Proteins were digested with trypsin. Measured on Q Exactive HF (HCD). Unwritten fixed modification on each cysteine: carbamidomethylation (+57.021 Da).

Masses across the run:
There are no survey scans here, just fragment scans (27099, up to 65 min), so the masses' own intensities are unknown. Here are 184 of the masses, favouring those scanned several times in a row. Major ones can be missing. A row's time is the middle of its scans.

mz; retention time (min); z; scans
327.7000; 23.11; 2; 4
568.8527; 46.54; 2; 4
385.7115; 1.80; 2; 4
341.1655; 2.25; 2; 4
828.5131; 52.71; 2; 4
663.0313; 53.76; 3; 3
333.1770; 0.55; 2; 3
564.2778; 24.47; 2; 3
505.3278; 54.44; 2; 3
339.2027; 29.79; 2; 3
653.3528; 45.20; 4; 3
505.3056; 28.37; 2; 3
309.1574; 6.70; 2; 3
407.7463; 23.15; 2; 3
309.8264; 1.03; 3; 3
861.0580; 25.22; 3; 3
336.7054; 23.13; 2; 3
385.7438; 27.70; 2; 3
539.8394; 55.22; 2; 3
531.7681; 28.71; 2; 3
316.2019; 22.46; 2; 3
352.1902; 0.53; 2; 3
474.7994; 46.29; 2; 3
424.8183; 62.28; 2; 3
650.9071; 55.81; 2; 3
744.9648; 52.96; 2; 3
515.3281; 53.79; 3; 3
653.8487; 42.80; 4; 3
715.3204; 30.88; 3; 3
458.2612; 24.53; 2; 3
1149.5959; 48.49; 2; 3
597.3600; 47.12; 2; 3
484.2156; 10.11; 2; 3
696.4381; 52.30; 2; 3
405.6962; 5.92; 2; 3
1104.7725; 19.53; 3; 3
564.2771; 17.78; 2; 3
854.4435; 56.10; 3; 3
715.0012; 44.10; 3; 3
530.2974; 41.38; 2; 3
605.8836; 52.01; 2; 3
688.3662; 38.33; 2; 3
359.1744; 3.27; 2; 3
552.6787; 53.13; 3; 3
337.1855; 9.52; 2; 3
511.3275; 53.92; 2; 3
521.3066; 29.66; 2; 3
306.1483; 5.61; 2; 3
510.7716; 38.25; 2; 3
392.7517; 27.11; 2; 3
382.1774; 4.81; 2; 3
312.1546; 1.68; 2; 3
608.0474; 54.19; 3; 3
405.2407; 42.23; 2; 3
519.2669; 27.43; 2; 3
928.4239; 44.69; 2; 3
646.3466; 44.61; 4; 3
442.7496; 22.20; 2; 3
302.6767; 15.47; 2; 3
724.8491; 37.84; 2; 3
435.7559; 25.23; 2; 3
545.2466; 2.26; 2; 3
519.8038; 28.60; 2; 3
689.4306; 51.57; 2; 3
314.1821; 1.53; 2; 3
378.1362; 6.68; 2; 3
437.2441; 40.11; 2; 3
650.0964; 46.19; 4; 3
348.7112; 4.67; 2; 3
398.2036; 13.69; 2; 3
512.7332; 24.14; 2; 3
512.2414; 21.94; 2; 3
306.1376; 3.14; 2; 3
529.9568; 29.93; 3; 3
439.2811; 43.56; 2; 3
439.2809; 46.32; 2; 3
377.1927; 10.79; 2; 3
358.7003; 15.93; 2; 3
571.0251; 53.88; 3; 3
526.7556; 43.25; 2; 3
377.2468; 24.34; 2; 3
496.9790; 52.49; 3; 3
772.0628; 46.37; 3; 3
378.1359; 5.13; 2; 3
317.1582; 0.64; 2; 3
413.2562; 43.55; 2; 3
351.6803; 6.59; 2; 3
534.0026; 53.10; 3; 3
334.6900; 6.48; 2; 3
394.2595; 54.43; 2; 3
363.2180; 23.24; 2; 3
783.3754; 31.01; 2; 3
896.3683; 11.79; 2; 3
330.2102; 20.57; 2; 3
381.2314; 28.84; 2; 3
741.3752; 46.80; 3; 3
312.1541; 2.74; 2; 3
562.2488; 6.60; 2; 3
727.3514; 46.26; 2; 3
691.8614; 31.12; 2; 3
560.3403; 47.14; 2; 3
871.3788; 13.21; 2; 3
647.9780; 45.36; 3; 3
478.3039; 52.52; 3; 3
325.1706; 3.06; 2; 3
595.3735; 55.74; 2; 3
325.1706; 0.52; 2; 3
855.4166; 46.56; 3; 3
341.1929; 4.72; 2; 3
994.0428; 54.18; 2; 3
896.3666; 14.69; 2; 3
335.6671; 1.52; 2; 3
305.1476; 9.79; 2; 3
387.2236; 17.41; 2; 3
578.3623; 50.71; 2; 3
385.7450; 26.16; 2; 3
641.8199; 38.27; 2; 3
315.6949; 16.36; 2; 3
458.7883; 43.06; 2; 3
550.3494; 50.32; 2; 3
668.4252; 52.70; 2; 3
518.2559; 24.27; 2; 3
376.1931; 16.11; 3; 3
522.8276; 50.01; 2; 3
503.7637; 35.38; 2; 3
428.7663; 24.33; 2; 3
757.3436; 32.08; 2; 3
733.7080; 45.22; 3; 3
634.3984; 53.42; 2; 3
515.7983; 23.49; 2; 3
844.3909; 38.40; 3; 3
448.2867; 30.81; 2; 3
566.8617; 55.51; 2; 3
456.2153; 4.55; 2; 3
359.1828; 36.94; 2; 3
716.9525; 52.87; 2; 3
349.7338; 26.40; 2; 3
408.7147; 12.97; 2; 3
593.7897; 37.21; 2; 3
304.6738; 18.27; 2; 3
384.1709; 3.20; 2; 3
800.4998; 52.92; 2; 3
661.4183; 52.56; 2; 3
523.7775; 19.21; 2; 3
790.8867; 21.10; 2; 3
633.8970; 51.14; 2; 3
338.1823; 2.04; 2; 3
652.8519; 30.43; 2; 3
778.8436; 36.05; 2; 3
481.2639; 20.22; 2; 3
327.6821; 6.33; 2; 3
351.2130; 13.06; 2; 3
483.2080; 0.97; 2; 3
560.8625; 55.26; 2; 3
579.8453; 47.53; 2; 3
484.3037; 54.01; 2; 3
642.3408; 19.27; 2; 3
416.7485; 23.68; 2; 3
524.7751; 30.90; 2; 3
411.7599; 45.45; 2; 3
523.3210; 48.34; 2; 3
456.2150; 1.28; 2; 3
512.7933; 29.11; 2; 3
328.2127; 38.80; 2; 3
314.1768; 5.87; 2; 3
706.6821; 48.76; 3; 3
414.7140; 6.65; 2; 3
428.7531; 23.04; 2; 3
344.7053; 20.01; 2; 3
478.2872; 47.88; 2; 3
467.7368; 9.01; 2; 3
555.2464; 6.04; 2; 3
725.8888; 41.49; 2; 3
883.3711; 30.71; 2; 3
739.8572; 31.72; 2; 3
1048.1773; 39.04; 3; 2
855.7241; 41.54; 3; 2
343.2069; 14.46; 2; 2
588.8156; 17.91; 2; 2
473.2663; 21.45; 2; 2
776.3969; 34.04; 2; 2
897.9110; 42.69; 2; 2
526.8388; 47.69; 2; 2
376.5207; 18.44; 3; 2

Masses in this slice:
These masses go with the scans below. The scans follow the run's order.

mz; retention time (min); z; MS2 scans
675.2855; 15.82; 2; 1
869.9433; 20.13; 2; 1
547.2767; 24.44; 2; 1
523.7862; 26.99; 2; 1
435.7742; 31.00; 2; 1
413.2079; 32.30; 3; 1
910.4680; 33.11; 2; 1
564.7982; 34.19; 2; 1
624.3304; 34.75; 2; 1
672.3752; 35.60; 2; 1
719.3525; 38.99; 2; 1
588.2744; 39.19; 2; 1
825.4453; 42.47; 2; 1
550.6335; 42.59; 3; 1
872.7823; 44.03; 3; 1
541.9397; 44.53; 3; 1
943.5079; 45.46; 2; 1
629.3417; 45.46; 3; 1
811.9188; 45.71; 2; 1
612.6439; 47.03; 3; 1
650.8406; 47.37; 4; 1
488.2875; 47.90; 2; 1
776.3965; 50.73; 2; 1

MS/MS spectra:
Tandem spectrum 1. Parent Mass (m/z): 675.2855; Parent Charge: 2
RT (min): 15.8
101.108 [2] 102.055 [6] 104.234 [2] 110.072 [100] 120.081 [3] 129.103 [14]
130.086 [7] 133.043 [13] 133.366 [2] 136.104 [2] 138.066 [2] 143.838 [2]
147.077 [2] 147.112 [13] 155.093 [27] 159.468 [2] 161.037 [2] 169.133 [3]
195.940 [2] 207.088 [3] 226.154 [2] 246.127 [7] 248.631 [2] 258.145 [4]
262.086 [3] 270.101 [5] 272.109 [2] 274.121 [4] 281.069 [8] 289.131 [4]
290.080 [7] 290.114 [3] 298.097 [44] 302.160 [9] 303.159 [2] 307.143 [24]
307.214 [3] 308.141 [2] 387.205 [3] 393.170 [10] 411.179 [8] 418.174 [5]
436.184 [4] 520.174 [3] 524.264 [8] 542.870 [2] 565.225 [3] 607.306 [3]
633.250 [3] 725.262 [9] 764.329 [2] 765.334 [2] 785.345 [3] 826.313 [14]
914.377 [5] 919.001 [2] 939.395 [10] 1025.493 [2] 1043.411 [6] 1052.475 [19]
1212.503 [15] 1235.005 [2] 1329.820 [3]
Best match: HCLLTCEECK
Probability: 99%
Interpreted peaks: {"101.11": "K immonium", "102.06": "E immonium", "110.07": "H immonium", "129.10": "y1-H2O", "130.09": "y1-NH3", "133.04": "C(cam) immonium", "147.11": "y1", "246.13": "internal CL-CO", "262.09": "internal TC", "270.10": "a2", "274.12": "internal CL", "289.13": "y2-H2O", "290.08": "internal CE", "290.11": "y2-NH3", "298.10": "b2", "307.14": "y2", "387.21": "internal CLL", "393.17": "b6^2+", "411.18": "b3", "418.17": "y3-H2O", "436.18": "y3", "520.17": "internal TCEE", "524.26": "b4", "565.23": "y4", "607.31": "b5-H2O", "725.26": "y5", "785.35": "b6", "826.31": "y6", "914.38": "b7", "939.40": "y7", "1043.41": "b8", "1052.48": "y8", "1212.50": "y9"}

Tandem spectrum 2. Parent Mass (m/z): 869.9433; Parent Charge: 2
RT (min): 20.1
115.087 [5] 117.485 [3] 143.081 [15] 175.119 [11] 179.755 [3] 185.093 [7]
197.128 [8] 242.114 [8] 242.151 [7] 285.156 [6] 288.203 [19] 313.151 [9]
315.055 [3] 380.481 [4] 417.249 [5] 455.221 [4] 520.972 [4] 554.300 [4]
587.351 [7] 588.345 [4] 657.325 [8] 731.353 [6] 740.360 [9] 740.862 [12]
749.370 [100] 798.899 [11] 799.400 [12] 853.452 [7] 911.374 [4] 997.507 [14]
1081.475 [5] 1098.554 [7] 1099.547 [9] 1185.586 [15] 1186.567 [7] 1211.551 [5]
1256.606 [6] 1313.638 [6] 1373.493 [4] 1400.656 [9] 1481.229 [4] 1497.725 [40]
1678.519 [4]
Best match: AAVPSGASTGSHEAVELR
Probability: 99%
Interpreted peaks: {"115.09": "a2", "143.08": "b2", "175.12": "y1", "185.09": "internal PS", "197.13": "internal VP", "242.11": "internal PSG", "242.15": "b3", "288.20": "y2", "313.15": "internal PSGA", "417.25": "y3", "554.30": "b7", "587.35": "y5", "657.33": "y13^2+", "740.36": "y15-H2O^2+", "740.86": "y15-NH3^2+", "749.37": "y15^2+", "798.90": "y16^2+", "799.40": "b10", "853.45": "y7", "997.51": "y9", "1098.55": "y10", "1185.59": "y11", "1256.61": "y12", "1313.64": "y13", "1400.66": "y14", "1497.73": "y15"}

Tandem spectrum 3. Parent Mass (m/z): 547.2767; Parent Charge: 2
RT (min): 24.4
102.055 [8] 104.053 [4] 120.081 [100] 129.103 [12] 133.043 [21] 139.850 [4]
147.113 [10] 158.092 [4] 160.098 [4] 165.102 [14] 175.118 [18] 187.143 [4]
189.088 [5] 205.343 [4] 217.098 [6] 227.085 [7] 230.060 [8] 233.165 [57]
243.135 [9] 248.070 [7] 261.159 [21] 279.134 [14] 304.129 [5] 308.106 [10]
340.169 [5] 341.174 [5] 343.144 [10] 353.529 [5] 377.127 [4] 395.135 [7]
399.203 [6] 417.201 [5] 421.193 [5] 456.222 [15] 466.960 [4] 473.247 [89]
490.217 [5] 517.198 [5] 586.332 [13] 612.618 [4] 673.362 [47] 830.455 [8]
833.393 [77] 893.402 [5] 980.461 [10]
Best match: IFCSIPSNR
Probability: 99%
Interpreted peaks: {"120.08": "F immonium", "133.04": "C(cam) immonium", "158.09": "y1-NH3", "175.12": "y1", "230.06": "internal CS-H2O", "233.17": "a2", "248.07": "internal CS", "261.16": "b2", "308.11": "internal FC", "377.13": "internal FCS-H2O", "395.14": "internal FCS", "417.20": "y7^2+", "421.19": "b3", "456.22": "y4-NH3", "473.25": "y4", "490.22": "b4-H2O", "586.33": "y5", "673.36": "y6", "833.39": "y7", "980.46": "y8"}

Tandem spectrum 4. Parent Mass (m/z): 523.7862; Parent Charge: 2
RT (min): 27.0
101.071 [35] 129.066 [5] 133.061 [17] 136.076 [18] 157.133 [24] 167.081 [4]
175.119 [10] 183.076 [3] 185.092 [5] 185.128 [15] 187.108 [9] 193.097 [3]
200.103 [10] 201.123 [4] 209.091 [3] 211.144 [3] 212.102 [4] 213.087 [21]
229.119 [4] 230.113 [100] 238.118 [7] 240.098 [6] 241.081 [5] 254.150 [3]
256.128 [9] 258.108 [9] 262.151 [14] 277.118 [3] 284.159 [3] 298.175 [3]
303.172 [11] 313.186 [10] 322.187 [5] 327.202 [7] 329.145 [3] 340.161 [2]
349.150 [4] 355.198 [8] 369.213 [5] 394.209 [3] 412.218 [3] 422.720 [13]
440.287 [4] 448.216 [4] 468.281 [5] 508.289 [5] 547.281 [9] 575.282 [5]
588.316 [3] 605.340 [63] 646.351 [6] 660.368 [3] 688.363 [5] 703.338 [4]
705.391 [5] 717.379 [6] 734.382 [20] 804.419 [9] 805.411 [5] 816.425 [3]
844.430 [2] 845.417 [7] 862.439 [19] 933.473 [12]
Best match: LAQEPSVFR
Probability: 99%
Interpreted peaks: {"101.07": "Q immonium", "157.13": "a2", "175.12": "y1", "185.13": "b2", "284.16": "internal PSV", "303.17": "y5^2+", "313.19": "b3", "322.19": "y2", "329.15": "internal AQE", "422.72": "y7-H2O^2+", "508.29": "y4", "588.32": "y5-NH3", "605.34": "y5", "734.38": "y6", "844.43": "y7-H2O", "845.42": "y7-NH3", "862.44": "y7", "933.47": "y8"}

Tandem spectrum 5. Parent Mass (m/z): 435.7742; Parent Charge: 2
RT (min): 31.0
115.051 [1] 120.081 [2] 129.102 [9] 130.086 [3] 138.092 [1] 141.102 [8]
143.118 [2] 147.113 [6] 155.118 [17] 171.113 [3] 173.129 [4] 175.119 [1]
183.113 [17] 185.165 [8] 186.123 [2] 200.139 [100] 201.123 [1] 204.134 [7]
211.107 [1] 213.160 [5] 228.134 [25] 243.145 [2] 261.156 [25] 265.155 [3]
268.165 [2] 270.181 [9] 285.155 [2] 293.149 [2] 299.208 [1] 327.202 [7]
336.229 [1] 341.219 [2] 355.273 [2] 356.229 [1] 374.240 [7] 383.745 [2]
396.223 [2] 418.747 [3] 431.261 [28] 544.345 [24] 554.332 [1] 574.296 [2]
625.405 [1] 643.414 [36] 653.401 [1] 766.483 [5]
Best match: NIVIGLGGK
Probability: 99%
Interpreted peaks: {"115.05": "internal GG", "129.10": "y1-H2O", "130.09": "y1-NH3", "143.12": "internal IG-CO", "147.11": "y1", "171.11": "internal IG", "185.17": "internal IV-CO", "186.12": "y2-H2O", "200.14": "a2", "204.13": "y2", "211.11": "b2-NH3", "213.16": "internal IV", "228.13": "b2", "243.15": "y3-H2O", "261.16": "y3", "270.18": "internal VIG", "285.16": "internal GLGG", "299.21": "a3", "327.20": "b3", "341.22": "internal IGLG", "356.23": "y4-H2O", "374.24": "y4", "431.26": "y5", "544.35": "y6", "643.41": "y7"}

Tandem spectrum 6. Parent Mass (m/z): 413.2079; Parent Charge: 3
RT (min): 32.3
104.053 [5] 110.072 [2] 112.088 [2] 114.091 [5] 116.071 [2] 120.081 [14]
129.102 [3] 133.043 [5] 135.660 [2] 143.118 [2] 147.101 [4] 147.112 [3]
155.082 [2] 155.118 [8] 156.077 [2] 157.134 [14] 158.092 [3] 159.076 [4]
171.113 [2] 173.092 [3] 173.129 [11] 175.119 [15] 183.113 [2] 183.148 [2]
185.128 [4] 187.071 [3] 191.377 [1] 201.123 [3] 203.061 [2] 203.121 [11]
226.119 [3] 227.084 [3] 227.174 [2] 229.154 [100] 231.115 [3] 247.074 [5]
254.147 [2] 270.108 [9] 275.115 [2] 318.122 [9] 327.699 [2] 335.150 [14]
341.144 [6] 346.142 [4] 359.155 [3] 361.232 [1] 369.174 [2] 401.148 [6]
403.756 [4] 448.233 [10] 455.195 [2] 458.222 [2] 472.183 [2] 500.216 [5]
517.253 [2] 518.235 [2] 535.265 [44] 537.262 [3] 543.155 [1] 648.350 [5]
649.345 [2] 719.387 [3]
Best match: VMDATAISLCR selected as M+1
Probability: 99%
Interpreted peaks: {"104.05": "M immonium", "112.09": "R-NH3 immonium", "133.04": "C(cam) immonium", "158.09": "y1-NH3", "175.12": "y1", "203.12": "a2", "231.12": "b2", "318.12": "y2-NH3", "335.15": "y2", "346.14": "b3", "359.16": "internal DATA", "448.23": "y3", "500.22": "b5-H2O", "517.25": "y4-H2O", "535.27": "y4", "648.35": "y5", "719.39": "y6"}

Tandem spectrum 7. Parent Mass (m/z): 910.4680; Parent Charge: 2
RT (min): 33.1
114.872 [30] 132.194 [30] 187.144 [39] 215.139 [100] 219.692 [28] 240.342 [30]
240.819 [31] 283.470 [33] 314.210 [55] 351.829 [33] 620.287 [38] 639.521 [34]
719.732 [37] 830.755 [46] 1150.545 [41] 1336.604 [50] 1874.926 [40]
Best match: TLVVAADGSTATLTDAEGK
Probability: 90%
Interpreted peaks: {"187.14": "a2", "215.14": "b2", "314.21": "b3", "620.29": "y6", "1150.55": "y12", "1336.60": "y14"}

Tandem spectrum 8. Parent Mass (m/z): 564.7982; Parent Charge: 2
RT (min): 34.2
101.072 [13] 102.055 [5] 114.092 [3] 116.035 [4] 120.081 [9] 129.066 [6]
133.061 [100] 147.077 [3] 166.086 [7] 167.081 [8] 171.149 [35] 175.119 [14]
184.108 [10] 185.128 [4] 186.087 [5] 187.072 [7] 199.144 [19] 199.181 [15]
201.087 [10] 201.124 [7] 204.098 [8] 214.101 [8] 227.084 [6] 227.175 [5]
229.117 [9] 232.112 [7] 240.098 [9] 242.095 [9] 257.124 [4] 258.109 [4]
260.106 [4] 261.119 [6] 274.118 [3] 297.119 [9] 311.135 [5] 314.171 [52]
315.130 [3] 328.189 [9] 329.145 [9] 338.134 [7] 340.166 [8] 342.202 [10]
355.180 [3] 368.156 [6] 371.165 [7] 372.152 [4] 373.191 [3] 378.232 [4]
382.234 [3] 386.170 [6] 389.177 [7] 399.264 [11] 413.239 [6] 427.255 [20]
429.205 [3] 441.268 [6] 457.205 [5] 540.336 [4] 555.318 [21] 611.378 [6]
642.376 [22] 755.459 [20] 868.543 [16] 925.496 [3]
Best match: VVDLIAEQGAN
Probability: 99%
Interpreted peaks: {"101.07": "Q immonium", "102.06": "E immonium", "116.04": "y1-NH3", "129.07": "internal GA", "133.06": "y1", "171.15": "a2", "185.13": "internal IA", "186.09": "y2-H2O", "187.07": "y2-NH3", "199.14": "b2", "199.18": "internal LI-CO", "201.09": "internal AE", "201.12": "internal DL-CO", "204.10": "y2", "227.18": "internal LI", "229.12": "internal DL", "240.10": "internal EQ-H2O", "257.12": "internal QGA", "258.11": "internal EQ", "261.12": "y3", "297.12": "internal EQG-H2O", "311.14": "internal AEQ-H2O", "314.17": "b3", "315.13": "internal EQG", "328.19": "internal VDL", "329.15": "internal AEQ", "342.20": "internal DLI", "371.17": "y4-H2O", "372.15": "y4-NH3", "389.18": "y4", "413.24": "internal DLIA", "427.26": "b4", "441.27": "internal VDLI", "540.34": "b5", "611.38": "b6", "925.50": "b9"}

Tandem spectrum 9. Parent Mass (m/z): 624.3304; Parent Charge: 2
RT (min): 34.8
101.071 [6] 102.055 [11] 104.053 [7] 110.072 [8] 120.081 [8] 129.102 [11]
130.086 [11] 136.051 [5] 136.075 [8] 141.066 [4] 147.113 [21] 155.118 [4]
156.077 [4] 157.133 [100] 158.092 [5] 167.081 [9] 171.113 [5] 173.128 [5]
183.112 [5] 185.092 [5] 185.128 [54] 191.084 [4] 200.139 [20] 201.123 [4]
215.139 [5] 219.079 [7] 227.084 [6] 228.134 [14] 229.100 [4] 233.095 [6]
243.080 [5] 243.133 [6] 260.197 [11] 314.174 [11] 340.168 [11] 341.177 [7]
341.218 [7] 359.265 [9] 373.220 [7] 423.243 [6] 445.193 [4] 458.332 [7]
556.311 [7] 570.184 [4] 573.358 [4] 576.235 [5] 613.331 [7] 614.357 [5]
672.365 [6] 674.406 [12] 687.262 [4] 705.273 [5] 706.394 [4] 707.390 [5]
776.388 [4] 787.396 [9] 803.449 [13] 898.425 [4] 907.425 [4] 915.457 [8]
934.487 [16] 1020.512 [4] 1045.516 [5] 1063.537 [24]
Best match: AIEMETDVVIK
Probability: 99%
Interpreted peaks: {"102.06": "E immonium", "104.05": "M immonium", "129.10": "y1-H2O", "130.09": "y1-NH3", "147.11": "y1", "157.13": "a2", "185.13": "b2", "215.14": "internal IE-CO", "243.13": "internal IE", "260.20": "y2", "314.17": "b3", "359.27": "y3", "445.19": "internal ETDV", "458.33": "y4", "573.36": "y5", "674.41": "y6", "803.45": "y7", "934.49": "y8", "1045.52": "y9-H2O", "1063.54": "y9"}
Another precursor seems to contribute: MSIQDAIDTPR (2+, m/z 623.81): b2 219.08, y3 373.22, y6 672.37, y7 787.40, y8 915.46

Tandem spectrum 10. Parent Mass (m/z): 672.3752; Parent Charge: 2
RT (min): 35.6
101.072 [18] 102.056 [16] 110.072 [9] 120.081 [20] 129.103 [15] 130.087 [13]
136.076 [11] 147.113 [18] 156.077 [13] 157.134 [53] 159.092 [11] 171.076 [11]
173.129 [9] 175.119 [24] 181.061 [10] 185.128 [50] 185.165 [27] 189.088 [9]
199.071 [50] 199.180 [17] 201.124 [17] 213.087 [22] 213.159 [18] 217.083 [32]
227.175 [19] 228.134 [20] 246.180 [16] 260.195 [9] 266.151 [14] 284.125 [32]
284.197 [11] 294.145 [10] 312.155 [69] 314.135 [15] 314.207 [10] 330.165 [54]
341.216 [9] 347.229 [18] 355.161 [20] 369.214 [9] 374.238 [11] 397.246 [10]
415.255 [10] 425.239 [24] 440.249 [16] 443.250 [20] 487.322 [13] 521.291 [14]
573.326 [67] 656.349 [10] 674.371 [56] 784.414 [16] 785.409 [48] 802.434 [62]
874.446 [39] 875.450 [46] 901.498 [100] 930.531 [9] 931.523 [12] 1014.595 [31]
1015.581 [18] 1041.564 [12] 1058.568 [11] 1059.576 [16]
Best match: ESLLVQTPESLK
Probability: 99%
Interpreted peaks: {"101.07": "Q immonium", "102.06": "a1", "129.10": "y1-H2O", "130.09": "y1-NH3", "147.11": "y1", "173.13": "internal SL-CO", "185.17": "internal LV-CO", "189.09": "a2", "199.07": "b2-H2O", "199.18": "internal LL-CO", "201.12": "internal SL", "213.16": "internal LV", "217.08": "b2", "227.18": "internal LL", "228.13": "internal VQ", "260.20": "y2", "312.16": "b3-H2O", "314.14": "internal PES", "314.21": "internal SLL", "330.17": "b3", "341.22": "internal LVQ", "347.23": "y3", "415.26": "a4", "425.24": "b4-H2O", "443.25": "b4", "573.33": "y5", "674.37": "y6", "784.41": "y7-H2O", "785.41": "y7-NH3", "802.43": "y7", "901.50": "y8", "1014.60": "y9"}
Another precursor seems to contribute: ALVQNDTLLQVK (2+, m/z 671.39): b2 185.13, y2 246.18, b3 284.20, y3 374.24, y4 487.32, y8 930.53

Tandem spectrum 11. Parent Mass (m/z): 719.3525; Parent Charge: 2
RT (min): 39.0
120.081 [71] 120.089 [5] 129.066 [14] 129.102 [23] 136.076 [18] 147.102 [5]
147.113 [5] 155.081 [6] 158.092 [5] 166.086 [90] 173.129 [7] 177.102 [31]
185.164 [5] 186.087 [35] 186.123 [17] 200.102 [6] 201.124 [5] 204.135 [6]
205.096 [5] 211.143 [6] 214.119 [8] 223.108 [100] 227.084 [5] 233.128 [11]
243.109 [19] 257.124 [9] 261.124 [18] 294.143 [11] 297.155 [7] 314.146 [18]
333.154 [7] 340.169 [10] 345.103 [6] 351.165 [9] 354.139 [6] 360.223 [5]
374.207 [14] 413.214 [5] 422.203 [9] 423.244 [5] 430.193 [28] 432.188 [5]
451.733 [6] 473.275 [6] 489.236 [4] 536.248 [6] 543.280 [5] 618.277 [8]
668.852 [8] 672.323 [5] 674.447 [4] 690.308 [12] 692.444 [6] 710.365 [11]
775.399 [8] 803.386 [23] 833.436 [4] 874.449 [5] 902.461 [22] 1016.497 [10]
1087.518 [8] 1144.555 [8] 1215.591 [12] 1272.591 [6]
Best match: GKEDPYLVNAGAGF
Probability: 99%
Interpreted peaks: {"120.08": "F immonium", "129.07": "internal AG", "136.08": "Y immonium", "158.09": "internal NA-CO", "166.09": "y1", "186.09": "internal NA", "186.12": "b2", "200.10": "internal AGA", "205.10": "y2-H2O", "214.12": "internal VN", "223.11": "y2", "233.13": "internal PY-CO", "243.11": "internal NAG", "257.12": "internal AGAG", "261.12": "internal PY", "294.14": "y3", "297.16": "b3-H2O", "314.15": "internal NAGA", "333.15": "y4-H2O", "351.17": "y4", "374.21": "internal PYL", "422.20": "y5", "430.19": "b4", "451.73": "b8^2+", "473.28": "internal PYLV", "489.24": "internal DPYL", "536.25": "y6", "618.28": "y7-NH3", "690.31": "b6", "775.40": "a7", "803.39": "b7", "902.46": "b8", "1016.50": "b9", "1144.56": "b11", "1215.59": "b12"}

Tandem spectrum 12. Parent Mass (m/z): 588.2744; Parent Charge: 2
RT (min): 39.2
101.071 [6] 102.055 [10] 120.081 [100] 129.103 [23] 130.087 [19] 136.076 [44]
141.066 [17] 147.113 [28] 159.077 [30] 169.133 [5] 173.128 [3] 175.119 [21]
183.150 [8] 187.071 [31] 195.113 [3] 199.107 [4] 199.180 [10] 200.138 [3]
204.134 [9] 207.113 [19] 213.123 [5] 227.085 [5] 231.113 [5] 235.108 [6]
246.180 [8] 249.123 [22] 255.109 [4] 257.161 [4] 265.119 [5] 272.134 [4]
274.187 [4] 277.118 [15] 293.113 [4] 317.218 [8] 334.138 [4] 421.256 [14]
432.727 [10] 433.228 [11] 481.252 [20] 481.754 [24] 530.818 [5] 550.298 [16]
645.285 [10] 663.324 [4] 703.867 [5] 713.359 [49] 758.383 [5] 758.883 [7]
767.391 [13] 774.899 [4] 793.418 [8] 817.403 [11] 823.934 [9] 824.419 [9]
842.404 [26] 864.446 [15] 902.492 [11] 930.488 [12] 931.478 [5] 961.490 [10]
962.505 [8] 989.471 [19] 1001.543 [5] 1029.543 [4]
Best match: GEFEYEFVR
Probability: 99%
Interpreted peaks: {"102.06": "E immonium", "120.08": "F immonium", "136.08": "Y immonium", "159.08": "a2", "175.12": "y1", "187.07": "b2", "249.12": "internal EF-CO", "257.16": "y2-NH3", "265.12": "internal EY-CO", "274.19": "y2", "277.12": "internal EF", "293.11": "internal EY", "334.14": "b3", "421.26": "y3", "550.30": "y4", "713.36": "y5", "842.40": "y6", "989.47": "y7"}

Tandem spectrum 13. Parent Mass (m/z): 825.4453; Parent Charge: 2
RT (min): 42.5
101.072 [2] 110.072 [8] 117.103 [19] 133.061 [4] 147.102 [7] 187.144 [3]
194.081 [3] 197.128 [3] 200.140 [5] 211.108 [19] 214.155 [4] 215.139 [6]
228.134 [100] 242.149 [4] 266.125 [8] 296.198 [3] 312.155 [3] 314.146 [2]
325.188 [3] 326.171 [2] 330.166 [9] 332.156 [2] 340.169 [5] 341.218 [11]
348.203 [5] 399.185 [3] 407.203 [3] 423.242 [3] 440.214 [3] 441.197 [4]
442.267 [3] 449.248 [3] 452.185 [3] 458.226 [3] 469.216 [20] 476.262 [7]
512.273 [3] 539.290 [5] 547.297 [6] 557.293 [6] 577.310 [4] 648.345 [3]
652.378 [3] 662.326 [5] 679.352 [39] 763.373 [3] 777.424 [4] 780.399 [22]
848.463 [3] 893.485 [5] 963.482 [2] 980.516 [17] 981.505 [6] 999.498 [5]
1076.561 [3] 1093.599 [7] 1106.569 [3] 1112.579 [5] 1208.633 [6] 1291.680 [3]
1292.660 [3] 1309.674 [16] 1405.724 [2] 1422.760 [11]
Best match: VQITDLSITPLHQAN
Probability: 99%
Interpreted peaks: {"101.07": "Q immonium", "110.07": "H immonium", "133.06": "y1", "187.14": "internal IT-CO", "197.13": "internal IT-H2O", "200.14": "a2", "211.11": "b2-NH3", "214.16": "internal QI-CO", "215.14": "internal IT", "228.13": "b2", "242.15": "internal QI", "266.13": "internal HQ", "312.16": "internal ITD-H2O", "314.15": "y3-H2O", "330.17": "internal ITD", "332.16": "y3", "341.22": "b3", "348.20": "internal PLH", "442.27": "b4", "449.25": "internal TPLH", "452.19": "y4-NH3", "458.23": "internal QITD", "469.22": "y4", "476.26": "internal PLHQ", "547.30": "internal PLHQA", "557.29": "b5", "662.33": "y6-NH3", "679.35": "y6", "763.37": "y7-NH3", "780.40": "y7", "893.49": "y8", "963.48": "y9-NH3", "980.52": "y9", "1093.60": "y10", "1208.63": "y11", "1309.67": "y12", "1405.72": "y13-NH3", "1422.76": "y13"}

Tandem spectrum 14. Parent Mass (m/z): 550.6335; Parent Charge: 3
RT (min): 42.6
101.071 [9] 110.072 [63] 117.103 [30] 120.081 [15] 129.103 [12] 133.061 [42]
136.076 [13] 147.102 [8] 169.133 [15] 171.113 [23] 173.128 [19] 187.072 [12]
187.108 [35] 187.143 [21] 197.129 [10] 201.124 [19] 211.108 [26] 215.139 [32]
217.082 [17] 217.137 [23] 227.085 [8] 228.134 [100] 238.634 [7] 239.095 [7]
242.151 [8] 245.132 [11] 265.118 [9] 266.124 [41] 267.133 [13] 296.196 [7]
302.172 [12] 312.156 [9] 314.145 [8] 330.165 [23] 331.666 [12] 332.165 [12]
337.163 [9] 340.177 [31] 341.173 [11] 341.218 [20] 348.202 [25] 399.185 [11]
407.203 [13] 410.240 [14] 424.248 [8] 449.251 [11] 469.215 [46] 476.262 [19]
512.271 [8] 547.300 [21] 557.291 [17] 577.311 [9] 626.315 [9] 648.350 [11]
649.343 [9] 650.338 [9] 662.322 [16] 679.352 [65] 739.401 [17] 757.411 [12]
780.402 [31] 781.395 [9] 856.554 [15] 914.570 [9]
The same neutral mass as scan 13, at another charge and at about the same time. Recurring here: that scan's b2, b3, b5, y1, y4, y6 and y7.
Best match: VQITDLSITPLHQAN
Probability: 99%
Interpreted peaks: {"101.07": "Q immonium", "110.07": "H immonium", "133.06": "y1", "173.13": "internal LS-CO", "187.07": "y2-NH3", "187.14": "internal IT-CO", "197.13": "internal IT-H2O", "201.12": "internal LS", "211.11": "b2-NH3", "215.14": "internal IT", "217.08": "internal TD", "228.13": "b2", "242.15": "internal QI", "266.12": "internal HQ", "302.17": "internal SIT", "312.16": "internal ITD-H2O", "314.15": "y3-H2O", "330.17": "internal ITD", "331.67": "y6-NH3^2+", "337.16": "internal HQA", "340.18": "y6^2+", "341.22": "b3", "348.20": "internal PLH", "424.25": "b4-H2O", "449.25": "internal TPLH", "469.22": "y4", "476.26": "internal PLHQ", "547.30": "y10^2+", "557.29": "b5", "662.32": "y6-NH3", "679.35": "y6", "739.40": "b7-H2O", "757.41": "b7", "780.40": "y7"}

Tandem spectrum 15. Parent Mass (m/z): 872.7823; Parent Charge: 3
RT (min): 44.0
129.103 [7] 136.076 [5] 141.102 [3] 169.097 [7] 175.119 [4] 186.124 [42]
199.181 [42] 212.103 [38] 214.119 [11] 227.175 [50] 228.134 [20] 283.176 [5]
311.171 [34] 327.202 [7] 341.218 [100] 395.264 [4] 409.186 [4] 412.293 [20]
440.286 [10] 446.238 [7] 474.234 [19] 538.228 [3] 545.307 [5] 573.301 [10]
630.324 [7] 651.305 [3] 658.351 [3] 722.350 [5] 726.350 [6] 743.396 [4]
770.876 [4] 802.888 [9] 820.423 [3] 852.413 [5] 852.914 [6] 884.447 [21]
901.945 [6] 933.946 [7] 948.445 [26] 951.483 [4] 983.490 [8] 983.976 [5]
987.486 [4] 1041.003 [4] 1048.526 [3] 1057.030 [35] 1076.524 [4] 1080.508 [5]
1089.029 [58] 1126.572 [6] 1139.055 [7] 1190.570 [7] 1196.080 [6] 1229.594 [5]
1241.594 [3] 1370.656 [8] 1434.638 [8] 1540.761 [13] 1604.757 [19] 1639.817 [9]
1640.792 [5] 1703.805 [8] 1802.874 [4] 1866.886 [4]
Best match: ILNVPNVYVGIEDNKPEAIESM[+15.9949]R
Probability: 99%
Interpreted peaks: {"136.08": "Y immonium", "175.12": "y1", "186.12": "internal NV-CO", "199.18": "a2", "212.10": "internal PN", "214.12": "internal NV", "227.18": "b2", "228.13": "internal LN", "311.17": "internal NVP", "327.20": "internal LNV", "341.22": "b3", "409.19": "y3", "412.29": "a4", "440.29": "b4", "474.23": "y4-CH4SO", "538.23": "y4", "573.30": "internal PNVYV", "630.32": "internal PNVYVG", "658.35": "y6-CH4SO", "722.35": "y6", "802.89": "y14^2+", "852.41": "y15^2+", "852.91": "y15^2+ M+1", "884.45": "y8-CH4SO", "901.95": "y16-CH4SO^2+", "933.95": "y16^2+", "948.45": "y8", "951.48": "y17-CH4SO^2+", "983.49": "y17^2+", "1057.03": "y19-CH4SO^2+", "1080.51": "y19-NH3^2+", "1089.03": "y19^2+", "1370.66": "y12-CH4SO", "1434.64": "y12", "1540.76": "y14-CH4SO", "1604.76": "y14", "1639.82": "y15-CH4SO", "1866.89": "y16"}

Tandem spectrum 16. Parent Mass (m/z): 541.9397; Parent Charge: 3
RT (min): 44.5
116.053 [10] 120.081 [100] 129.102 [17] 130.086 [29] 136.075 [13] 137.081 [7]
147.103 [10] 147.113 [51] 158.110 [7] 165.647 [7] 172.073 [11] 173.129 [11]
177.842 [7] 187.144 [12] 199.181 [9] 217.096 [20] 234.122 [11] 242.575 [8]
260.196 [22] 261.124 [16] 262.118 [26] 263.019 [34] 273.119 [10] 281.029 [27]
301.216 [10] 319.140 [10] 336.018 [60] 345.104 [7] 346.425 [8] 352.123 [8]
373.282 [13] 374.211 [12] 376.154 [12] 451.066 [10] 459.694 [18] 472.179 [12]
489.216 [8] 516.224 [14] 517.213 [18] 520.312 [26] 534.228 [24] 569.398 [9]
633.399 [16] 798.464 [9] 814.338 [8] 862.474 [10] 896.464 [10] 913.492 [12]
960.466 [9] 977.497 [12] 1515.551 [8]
Best match: FNGNTLDNDIM[+15.9949]LIK
Probability: 99%
Interpreted peaks: {"120.08": "F immonium", "129.10": "y1-H2O", "130.09": "y1-NH3", "147.11": "y1", "172.07": "internal NG", "187.14": "y3^2+", "234.12": "a2", "260.20": "y2", "261.12": "internal IM[+15.9949]", "262.12": "b2", "273.12": "internal GNT", "319.14": "b3", "345.10": "internal DND", "373.28": "y3", "374.21": "internal IM[+15.9949]L", "376.15": "internal DIM[+15.9949]", "516.22": "b5-H2O", "520.31": "y4", "534.23": "b5", "569.40": "y5-CH4SO", "633.40": "y5", "862.47": "y7", "913.49": "y8-CH4SO", "960.47": "y8-NH3", "977.50": "y8"}

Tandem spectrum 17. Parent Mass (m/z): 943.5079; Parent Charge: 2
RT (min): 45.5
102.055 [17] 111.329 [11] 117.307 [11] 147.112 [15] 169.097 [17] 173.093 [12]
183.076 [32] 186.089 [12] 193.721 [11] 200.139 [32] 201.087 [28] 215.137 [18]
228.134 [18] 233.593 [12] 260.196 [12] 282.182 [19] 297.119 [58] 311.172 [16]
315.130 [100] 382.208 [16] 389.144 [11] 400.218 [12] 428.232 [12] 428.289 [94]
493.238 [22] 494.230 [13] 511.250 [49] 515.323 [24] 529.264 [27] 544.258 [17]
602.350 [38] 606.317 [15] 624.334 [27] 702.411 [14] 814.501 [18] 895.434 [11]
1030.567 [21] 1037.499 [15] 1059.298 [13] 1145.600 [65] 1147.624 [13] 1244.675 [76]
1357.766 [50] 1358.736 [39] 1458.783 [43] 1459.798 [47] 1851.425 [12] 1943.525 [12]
Best match: EANLTLVDSEIVSSPAIK
Probability: 99%
Interpreted peaks: {"102.06": "a1", "147.11": "y1", "169.10": "internal PA", "173.09": "a2", "183.08": "b2-H2O", "186.09": "internal AN", "200.14": "internal NL-CO", "201.09": "b2", "215.14": "internal LT", "228.13": "internal NL", "260.20": "y2", "282.18": "internal PAI", "297.12": "b3-H2O", "315.13": "b3", "400.22": "internal ANLT", "428.29": "y4", "511.25": "b5-H2O", "515.32": "y5", "529.26": "b5", "602.35": "y6", "624.33": "b6-H2O", "814.50": "y8", "1030.57": "y10", "1145.60": "y11", "1244.68": "y12", "1357.77": "y13", "1458.78": "y14", "1459.80": "y14 M+1"}

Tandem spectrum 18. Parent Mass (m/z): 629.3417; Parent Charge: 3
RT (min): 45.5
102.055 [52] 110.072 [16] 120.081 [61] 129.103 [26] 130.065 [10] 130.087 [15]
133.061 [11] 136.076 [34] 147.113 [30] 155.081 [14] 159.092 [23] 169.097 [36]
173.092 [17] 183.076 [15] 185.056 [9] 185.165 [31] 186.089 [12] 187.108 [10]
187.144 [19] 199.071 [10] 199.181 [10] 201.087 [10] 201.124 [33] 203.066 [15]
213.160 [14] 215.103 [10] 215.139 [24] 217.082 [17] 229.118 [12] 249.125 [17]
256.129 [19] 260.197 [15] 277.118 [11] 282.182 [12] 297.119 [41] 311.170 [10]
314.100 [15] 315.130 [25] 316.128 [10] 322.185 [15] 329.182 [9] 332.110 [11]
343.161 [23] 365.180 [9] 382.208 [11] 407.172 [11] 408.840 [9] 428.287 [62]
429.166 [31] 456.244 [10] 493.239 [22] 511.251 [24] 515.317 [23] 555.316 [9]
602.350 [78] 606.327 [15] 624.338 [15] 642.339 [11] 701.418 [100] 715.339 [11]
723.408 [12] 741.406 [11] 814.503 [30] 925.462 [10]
Same neutral mass as scan 17, at another charge and at about the same time. The peaks in common include that scan's b2, b3, y1, y2, y4, y5, y6 and y8.
Best match: EANLTLVDSEIVSSPAIK
Probability: 99%
Interpreted peaks: {"102.06": "a1", "129.10": "y1-H2O", "130.09": "y1-NH3", "147.11": "y1", "169.10": "internal PA", "173.09": "a2", "183.08": "b2-H2O", "185.06": "internal DS-H2O", "185.17": "internal LV-CO", "186.09": "internal AN", "187.11": "internal VS", "187.14": "internal LT-CO", "199.07": "internal SE-H2O", "201.09": "b2", "203.07": "internal DS", "213.16": "internal LV", "215.10": "internal VD", "215.14": "internal LT", "217.08": "internal SE", "256.13": "internal SPA", "260.20": "y2", "282.18": "internal PAI", "297.12": "b3-H2O", "311.17": "internal NLT-H2O", "314.10": "internal DSE-H2O", "315.13": "b3", "329.18": "internal NLT", "332.11": "internal DSE", "343.16": "internal SSPA", "428.29": "y4", "511.25": "b5-H2O", "515.32": "y5", "602.35": "y6", "624.34": "b6-H2O", "701.42": "y7", "723.41": "b7-H2O", "814.50": "y8", "925.46": "b9-H2O"}

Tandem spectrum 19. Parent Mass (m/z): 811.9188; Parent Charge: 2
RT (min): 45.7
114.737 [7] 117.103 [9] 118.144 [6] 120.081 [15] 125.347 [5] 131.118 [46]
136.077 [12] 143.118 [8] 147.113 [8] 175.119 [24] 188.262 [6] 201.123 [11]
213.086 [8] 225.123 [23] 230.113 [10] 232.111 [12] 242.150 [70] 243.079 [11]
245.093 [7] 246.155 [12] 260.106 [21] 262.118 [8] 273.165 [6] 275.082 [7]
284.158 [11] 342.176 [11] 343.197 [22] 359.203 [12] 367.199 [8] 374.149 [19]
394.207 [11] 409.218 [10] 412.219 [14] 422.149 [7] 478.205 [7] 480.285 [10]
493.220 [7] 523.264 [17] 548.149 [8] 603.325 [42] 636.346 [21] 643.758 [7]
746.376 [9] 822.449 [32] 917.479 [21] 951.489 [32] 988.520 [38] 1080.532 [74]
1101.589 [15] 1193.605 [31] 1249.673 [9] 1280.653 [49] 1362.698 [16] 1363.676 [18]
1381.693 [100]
Best match: IQTSIEESVLNYAR
Probability: 99%
Interpreted peaks: {"136.08": "Y immonium", "175.12": "y1", "201.12": "internal SI", "225.12": "b2-NH3", "230.11": "internal QT", "242.15": "b2", "246.16": "y2", "343.20": "b3", "409.22": "y3", "412.22": "b4-H2O", "523.26": "y4", "636.35": "y5", "746.38": "y13-H2O^2+", "822.45": "y7", "951.49": "y8", "1080.53": "y9", "1193.61": "y10", "1280.65": "y11", "1363.68": "y12-H2O", "1381.69": "y12"}

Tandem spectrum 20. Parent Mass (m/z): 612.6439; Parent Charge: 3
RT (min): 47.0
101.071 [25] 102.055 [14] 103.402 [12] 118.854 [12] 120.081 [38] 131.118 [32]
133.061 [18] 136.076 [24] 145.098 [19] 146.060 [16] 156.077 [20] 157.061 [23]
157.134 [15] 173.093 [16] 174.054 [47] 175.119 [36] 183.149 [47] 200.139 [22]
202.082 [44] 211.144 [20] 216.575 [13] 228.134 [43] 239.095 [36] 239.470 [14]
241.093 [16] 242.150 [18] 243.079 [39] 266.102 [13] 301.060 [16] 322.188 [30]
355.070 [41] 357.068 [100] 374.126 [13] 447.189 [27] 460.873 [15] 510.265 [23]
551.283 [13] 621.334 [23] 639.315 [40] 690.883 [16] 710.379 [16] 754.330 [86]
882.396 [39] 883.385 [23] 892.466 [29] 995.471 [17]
Best match: TADNLVLNLQDESFTR
Probability: 90%
Interpreted peaks: {"101.07": "Q immonium", "102.06": "E immonium", "120.08": "F immonium", "145.10": "a2", "173.09": "b2", "175.12": "y1", "510.27": "y4", "639.32": "y5", "710.38": "b7-NH3", "754.33": "y6", "882.40": "y7", "995.47": "y8"}

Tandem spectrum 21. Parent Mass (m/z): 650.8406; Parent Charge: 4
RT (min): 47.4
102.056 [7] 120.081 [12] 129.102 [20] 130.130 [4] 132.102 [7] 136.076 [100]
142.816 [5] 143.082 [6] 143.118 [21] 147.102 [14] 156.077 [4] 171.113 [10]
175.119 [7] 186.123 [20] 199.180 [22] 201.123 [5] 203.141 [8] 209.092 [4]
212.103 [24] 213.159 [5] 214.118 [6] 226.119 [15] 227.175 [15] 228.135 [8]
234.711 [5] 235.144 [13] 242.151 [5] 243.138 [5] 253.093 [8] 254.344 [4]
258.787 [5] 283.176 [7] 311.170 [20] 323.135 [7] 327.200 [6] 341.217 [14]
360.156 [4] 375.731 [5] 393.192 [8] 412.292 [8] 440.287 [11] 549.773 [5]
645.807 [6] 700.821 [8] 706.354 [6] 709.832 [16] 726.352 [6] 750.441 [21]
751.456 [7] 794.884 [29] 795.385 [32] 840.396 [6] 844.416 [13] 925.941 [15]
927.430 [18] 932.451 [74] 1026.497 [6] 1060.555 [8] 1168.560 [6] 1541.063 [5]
Compared with scan 15, the neutral mass is about 15.99 Da lighter. Shared peaks include scan 15's b2, b3, b4 and y1. Shifted by that mass, divided by the ion's charge: that scan's y3 to 393.19, y6 to 706.35, y8 to 932.45, y14^2+ to 794.88, y15^2+ to 844.42.
Best match: ILNVPNVYVGIEDNKPEAIESMR
Probability: 99%
Interpreted peaks: {"102.06": "E immonium", "136.08": "Y immonium", "143.12": "internal GI-CO", "171.11": "internal GI", "175.12": "y1", "186.12": "internal NV-CO", "199.18": "a2", "212.10": "internal PN", "214.12": "internal NV", "227.18": "b2", "228.14": "internal LN", "311.17": "internal NVP", "327.20": "internal LNV", "341.22": "b3", "393.19": "y3", "412.29": "a4", "440.29": "b4", "700.82": "y12-H2O^2+", "706.35": "y6", "709.83": "y12^2+", "750.44": "b7", "794.88": "y14^2+", "795.39": "y14^2+ M+1", "844.42": "y15^2+", "925.94": "y16^2+", "932.45": "y8", "1060.56": "y9"}

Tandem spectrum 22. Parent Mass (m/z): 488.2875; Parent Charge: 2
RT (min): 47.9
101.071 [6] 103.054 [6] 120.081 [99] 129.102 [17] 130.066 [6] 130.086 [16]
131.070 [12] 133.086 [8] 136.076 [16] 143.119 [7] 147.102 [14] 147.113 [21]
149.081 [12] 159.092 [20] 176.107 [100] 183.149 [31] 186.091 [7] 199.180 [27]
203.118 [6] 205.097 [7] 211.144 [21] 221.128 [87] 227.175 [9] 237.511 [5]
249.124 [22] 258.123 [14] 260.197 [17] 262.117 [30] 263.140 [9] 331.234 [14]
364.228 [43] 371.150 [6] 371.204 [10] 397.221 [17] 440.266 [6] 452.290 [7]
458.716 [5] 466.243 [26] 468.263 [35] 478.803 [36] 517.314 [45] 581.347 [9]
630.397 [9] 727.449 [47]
Best match: FTPIWALK
Probability: 99%
Interpreted peaks: {"120.08": "F immonium", "129.10": "y1-H2O", "130.09": "y1-NH3", "147.11": "y1", "159.09": "W immonium", "183.15": "internal PI-CO", "211.14": "internal PI", "221.13": "a2", "249.12": "b2", "258.12": "internal WA", "260.20": "y2", "331.23": "y3", "364.23": "y6^2+", "397.22": "internal PIW", "468.26": "internal PIWA", "517.31": "y4", "581.35": "internal PIWAL", "630.40": "y5", "727.45": "y6"}

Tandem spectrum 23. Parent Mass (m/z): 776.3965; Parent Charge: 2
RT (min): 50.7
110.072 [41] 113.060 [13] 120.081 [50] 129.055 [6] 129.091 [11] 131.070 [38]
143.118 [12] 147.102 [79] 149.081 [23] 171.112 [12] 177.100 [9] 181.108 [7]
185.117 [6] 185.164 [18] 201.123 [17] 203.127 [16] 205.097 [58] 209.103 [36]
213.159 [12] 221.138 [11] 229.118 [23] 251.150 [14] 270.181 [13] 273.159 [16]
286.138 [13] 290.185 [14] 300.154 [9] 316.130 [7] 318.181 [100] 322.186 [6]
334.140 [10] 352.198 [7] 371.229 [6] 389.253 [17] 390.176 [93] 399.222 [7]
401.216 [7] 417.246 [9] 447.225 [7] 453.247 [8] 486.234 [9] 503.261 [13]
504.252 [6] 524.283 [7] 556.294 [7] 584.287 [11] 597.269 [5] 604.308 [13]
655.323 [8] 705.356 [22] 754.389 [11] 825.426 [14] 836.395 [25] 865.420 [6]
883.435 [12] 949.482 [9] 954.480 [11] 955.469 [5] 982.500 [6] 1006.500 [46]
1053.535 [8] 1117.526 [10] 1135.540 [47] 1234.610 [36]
Best match: FGIVEGLMTTIHAY
Probability: 99%
Interpreted peaks: {"110.07": "H immonium", "120.08": "F immonium", "143.12": "internal GI-CO", "171.11": "internal GI", "177.10": "a2", "181.11": "internal HA-CO", "185.16": "internal IV-CO", "201.12": "internal VE-CO", "205.10": "b2", "209.10": "internal HA", "213.16": "internal IV", "229.12": "internal VE", "251.15": "internal IH", "270.18": "internal GIV", "286.14": "internal VEG", "290.19": "a3", "300.15": "internal EGL", "316.13": "internal MTT-H2O", "318.18": "b3", "322.19": "internal IHA", "334.14": "internal MTT", "352.20": "internal TIH", "389.25": "a4", "390.18": "y3", "399.22": "internal GIVE", "417.25": "b4", "447.23": "internal LMTT", "453.25": "internal TTIH", "503.26": "y4", "604.31": "y5", "705.36": "y6", "836.40": "y7", "949.48": "y8", "1006.50": "y9", "1117.53": "y10-H2O", "1135.54": "y10", "1234.61": "y11"}

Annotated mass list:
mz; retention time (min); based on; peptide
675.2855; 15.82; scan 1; HCLLTCEECK
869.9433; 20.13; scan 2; AAVPSGASTGSHEAVELR
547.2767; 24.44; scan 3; IFCSIPSNR
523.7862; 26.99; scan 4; LAQEPSVFR
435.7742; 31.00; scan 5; NIVIGLGGK
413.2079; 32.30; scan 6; VMDATAISLCR selected as M+1
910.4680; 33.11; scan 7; TLVVAADGSTATLTDAEGK
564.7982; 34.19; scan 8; VVDLIAEQGAN
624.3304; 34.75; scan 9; AIEMETDVVIK
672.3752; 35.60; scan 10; ESLLVQTPESLK
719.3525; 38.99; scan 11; GKEDPYLVNAGAGF
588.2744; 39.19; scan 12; GEFEYEFVR
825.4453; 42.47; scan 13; VQITDLSITPLHQAN
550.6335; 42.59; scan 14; VQITDLSITPLHQAN
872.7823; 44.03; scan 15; ILNVPNVYVGIEDNKPEAIESM[+15.9949]R
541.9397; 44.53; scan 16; FNGNTLDNDIM[+15.9949]LIK
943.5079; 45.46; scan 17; EANLTLVDSEIVSSPAIK
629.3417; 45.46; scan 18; EANLTLVDSEIVSSPAIK
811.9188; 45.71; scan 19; IQTSIEESVLNYAR
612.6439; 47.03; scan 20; TADNLVLNLQDESFTR
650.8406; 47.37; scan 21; ILNVPNVYVGIEDNKPEAIESMR
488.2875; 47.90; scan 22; FTPIWALK
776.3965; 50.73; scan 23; FGIVEGLMTTIHAY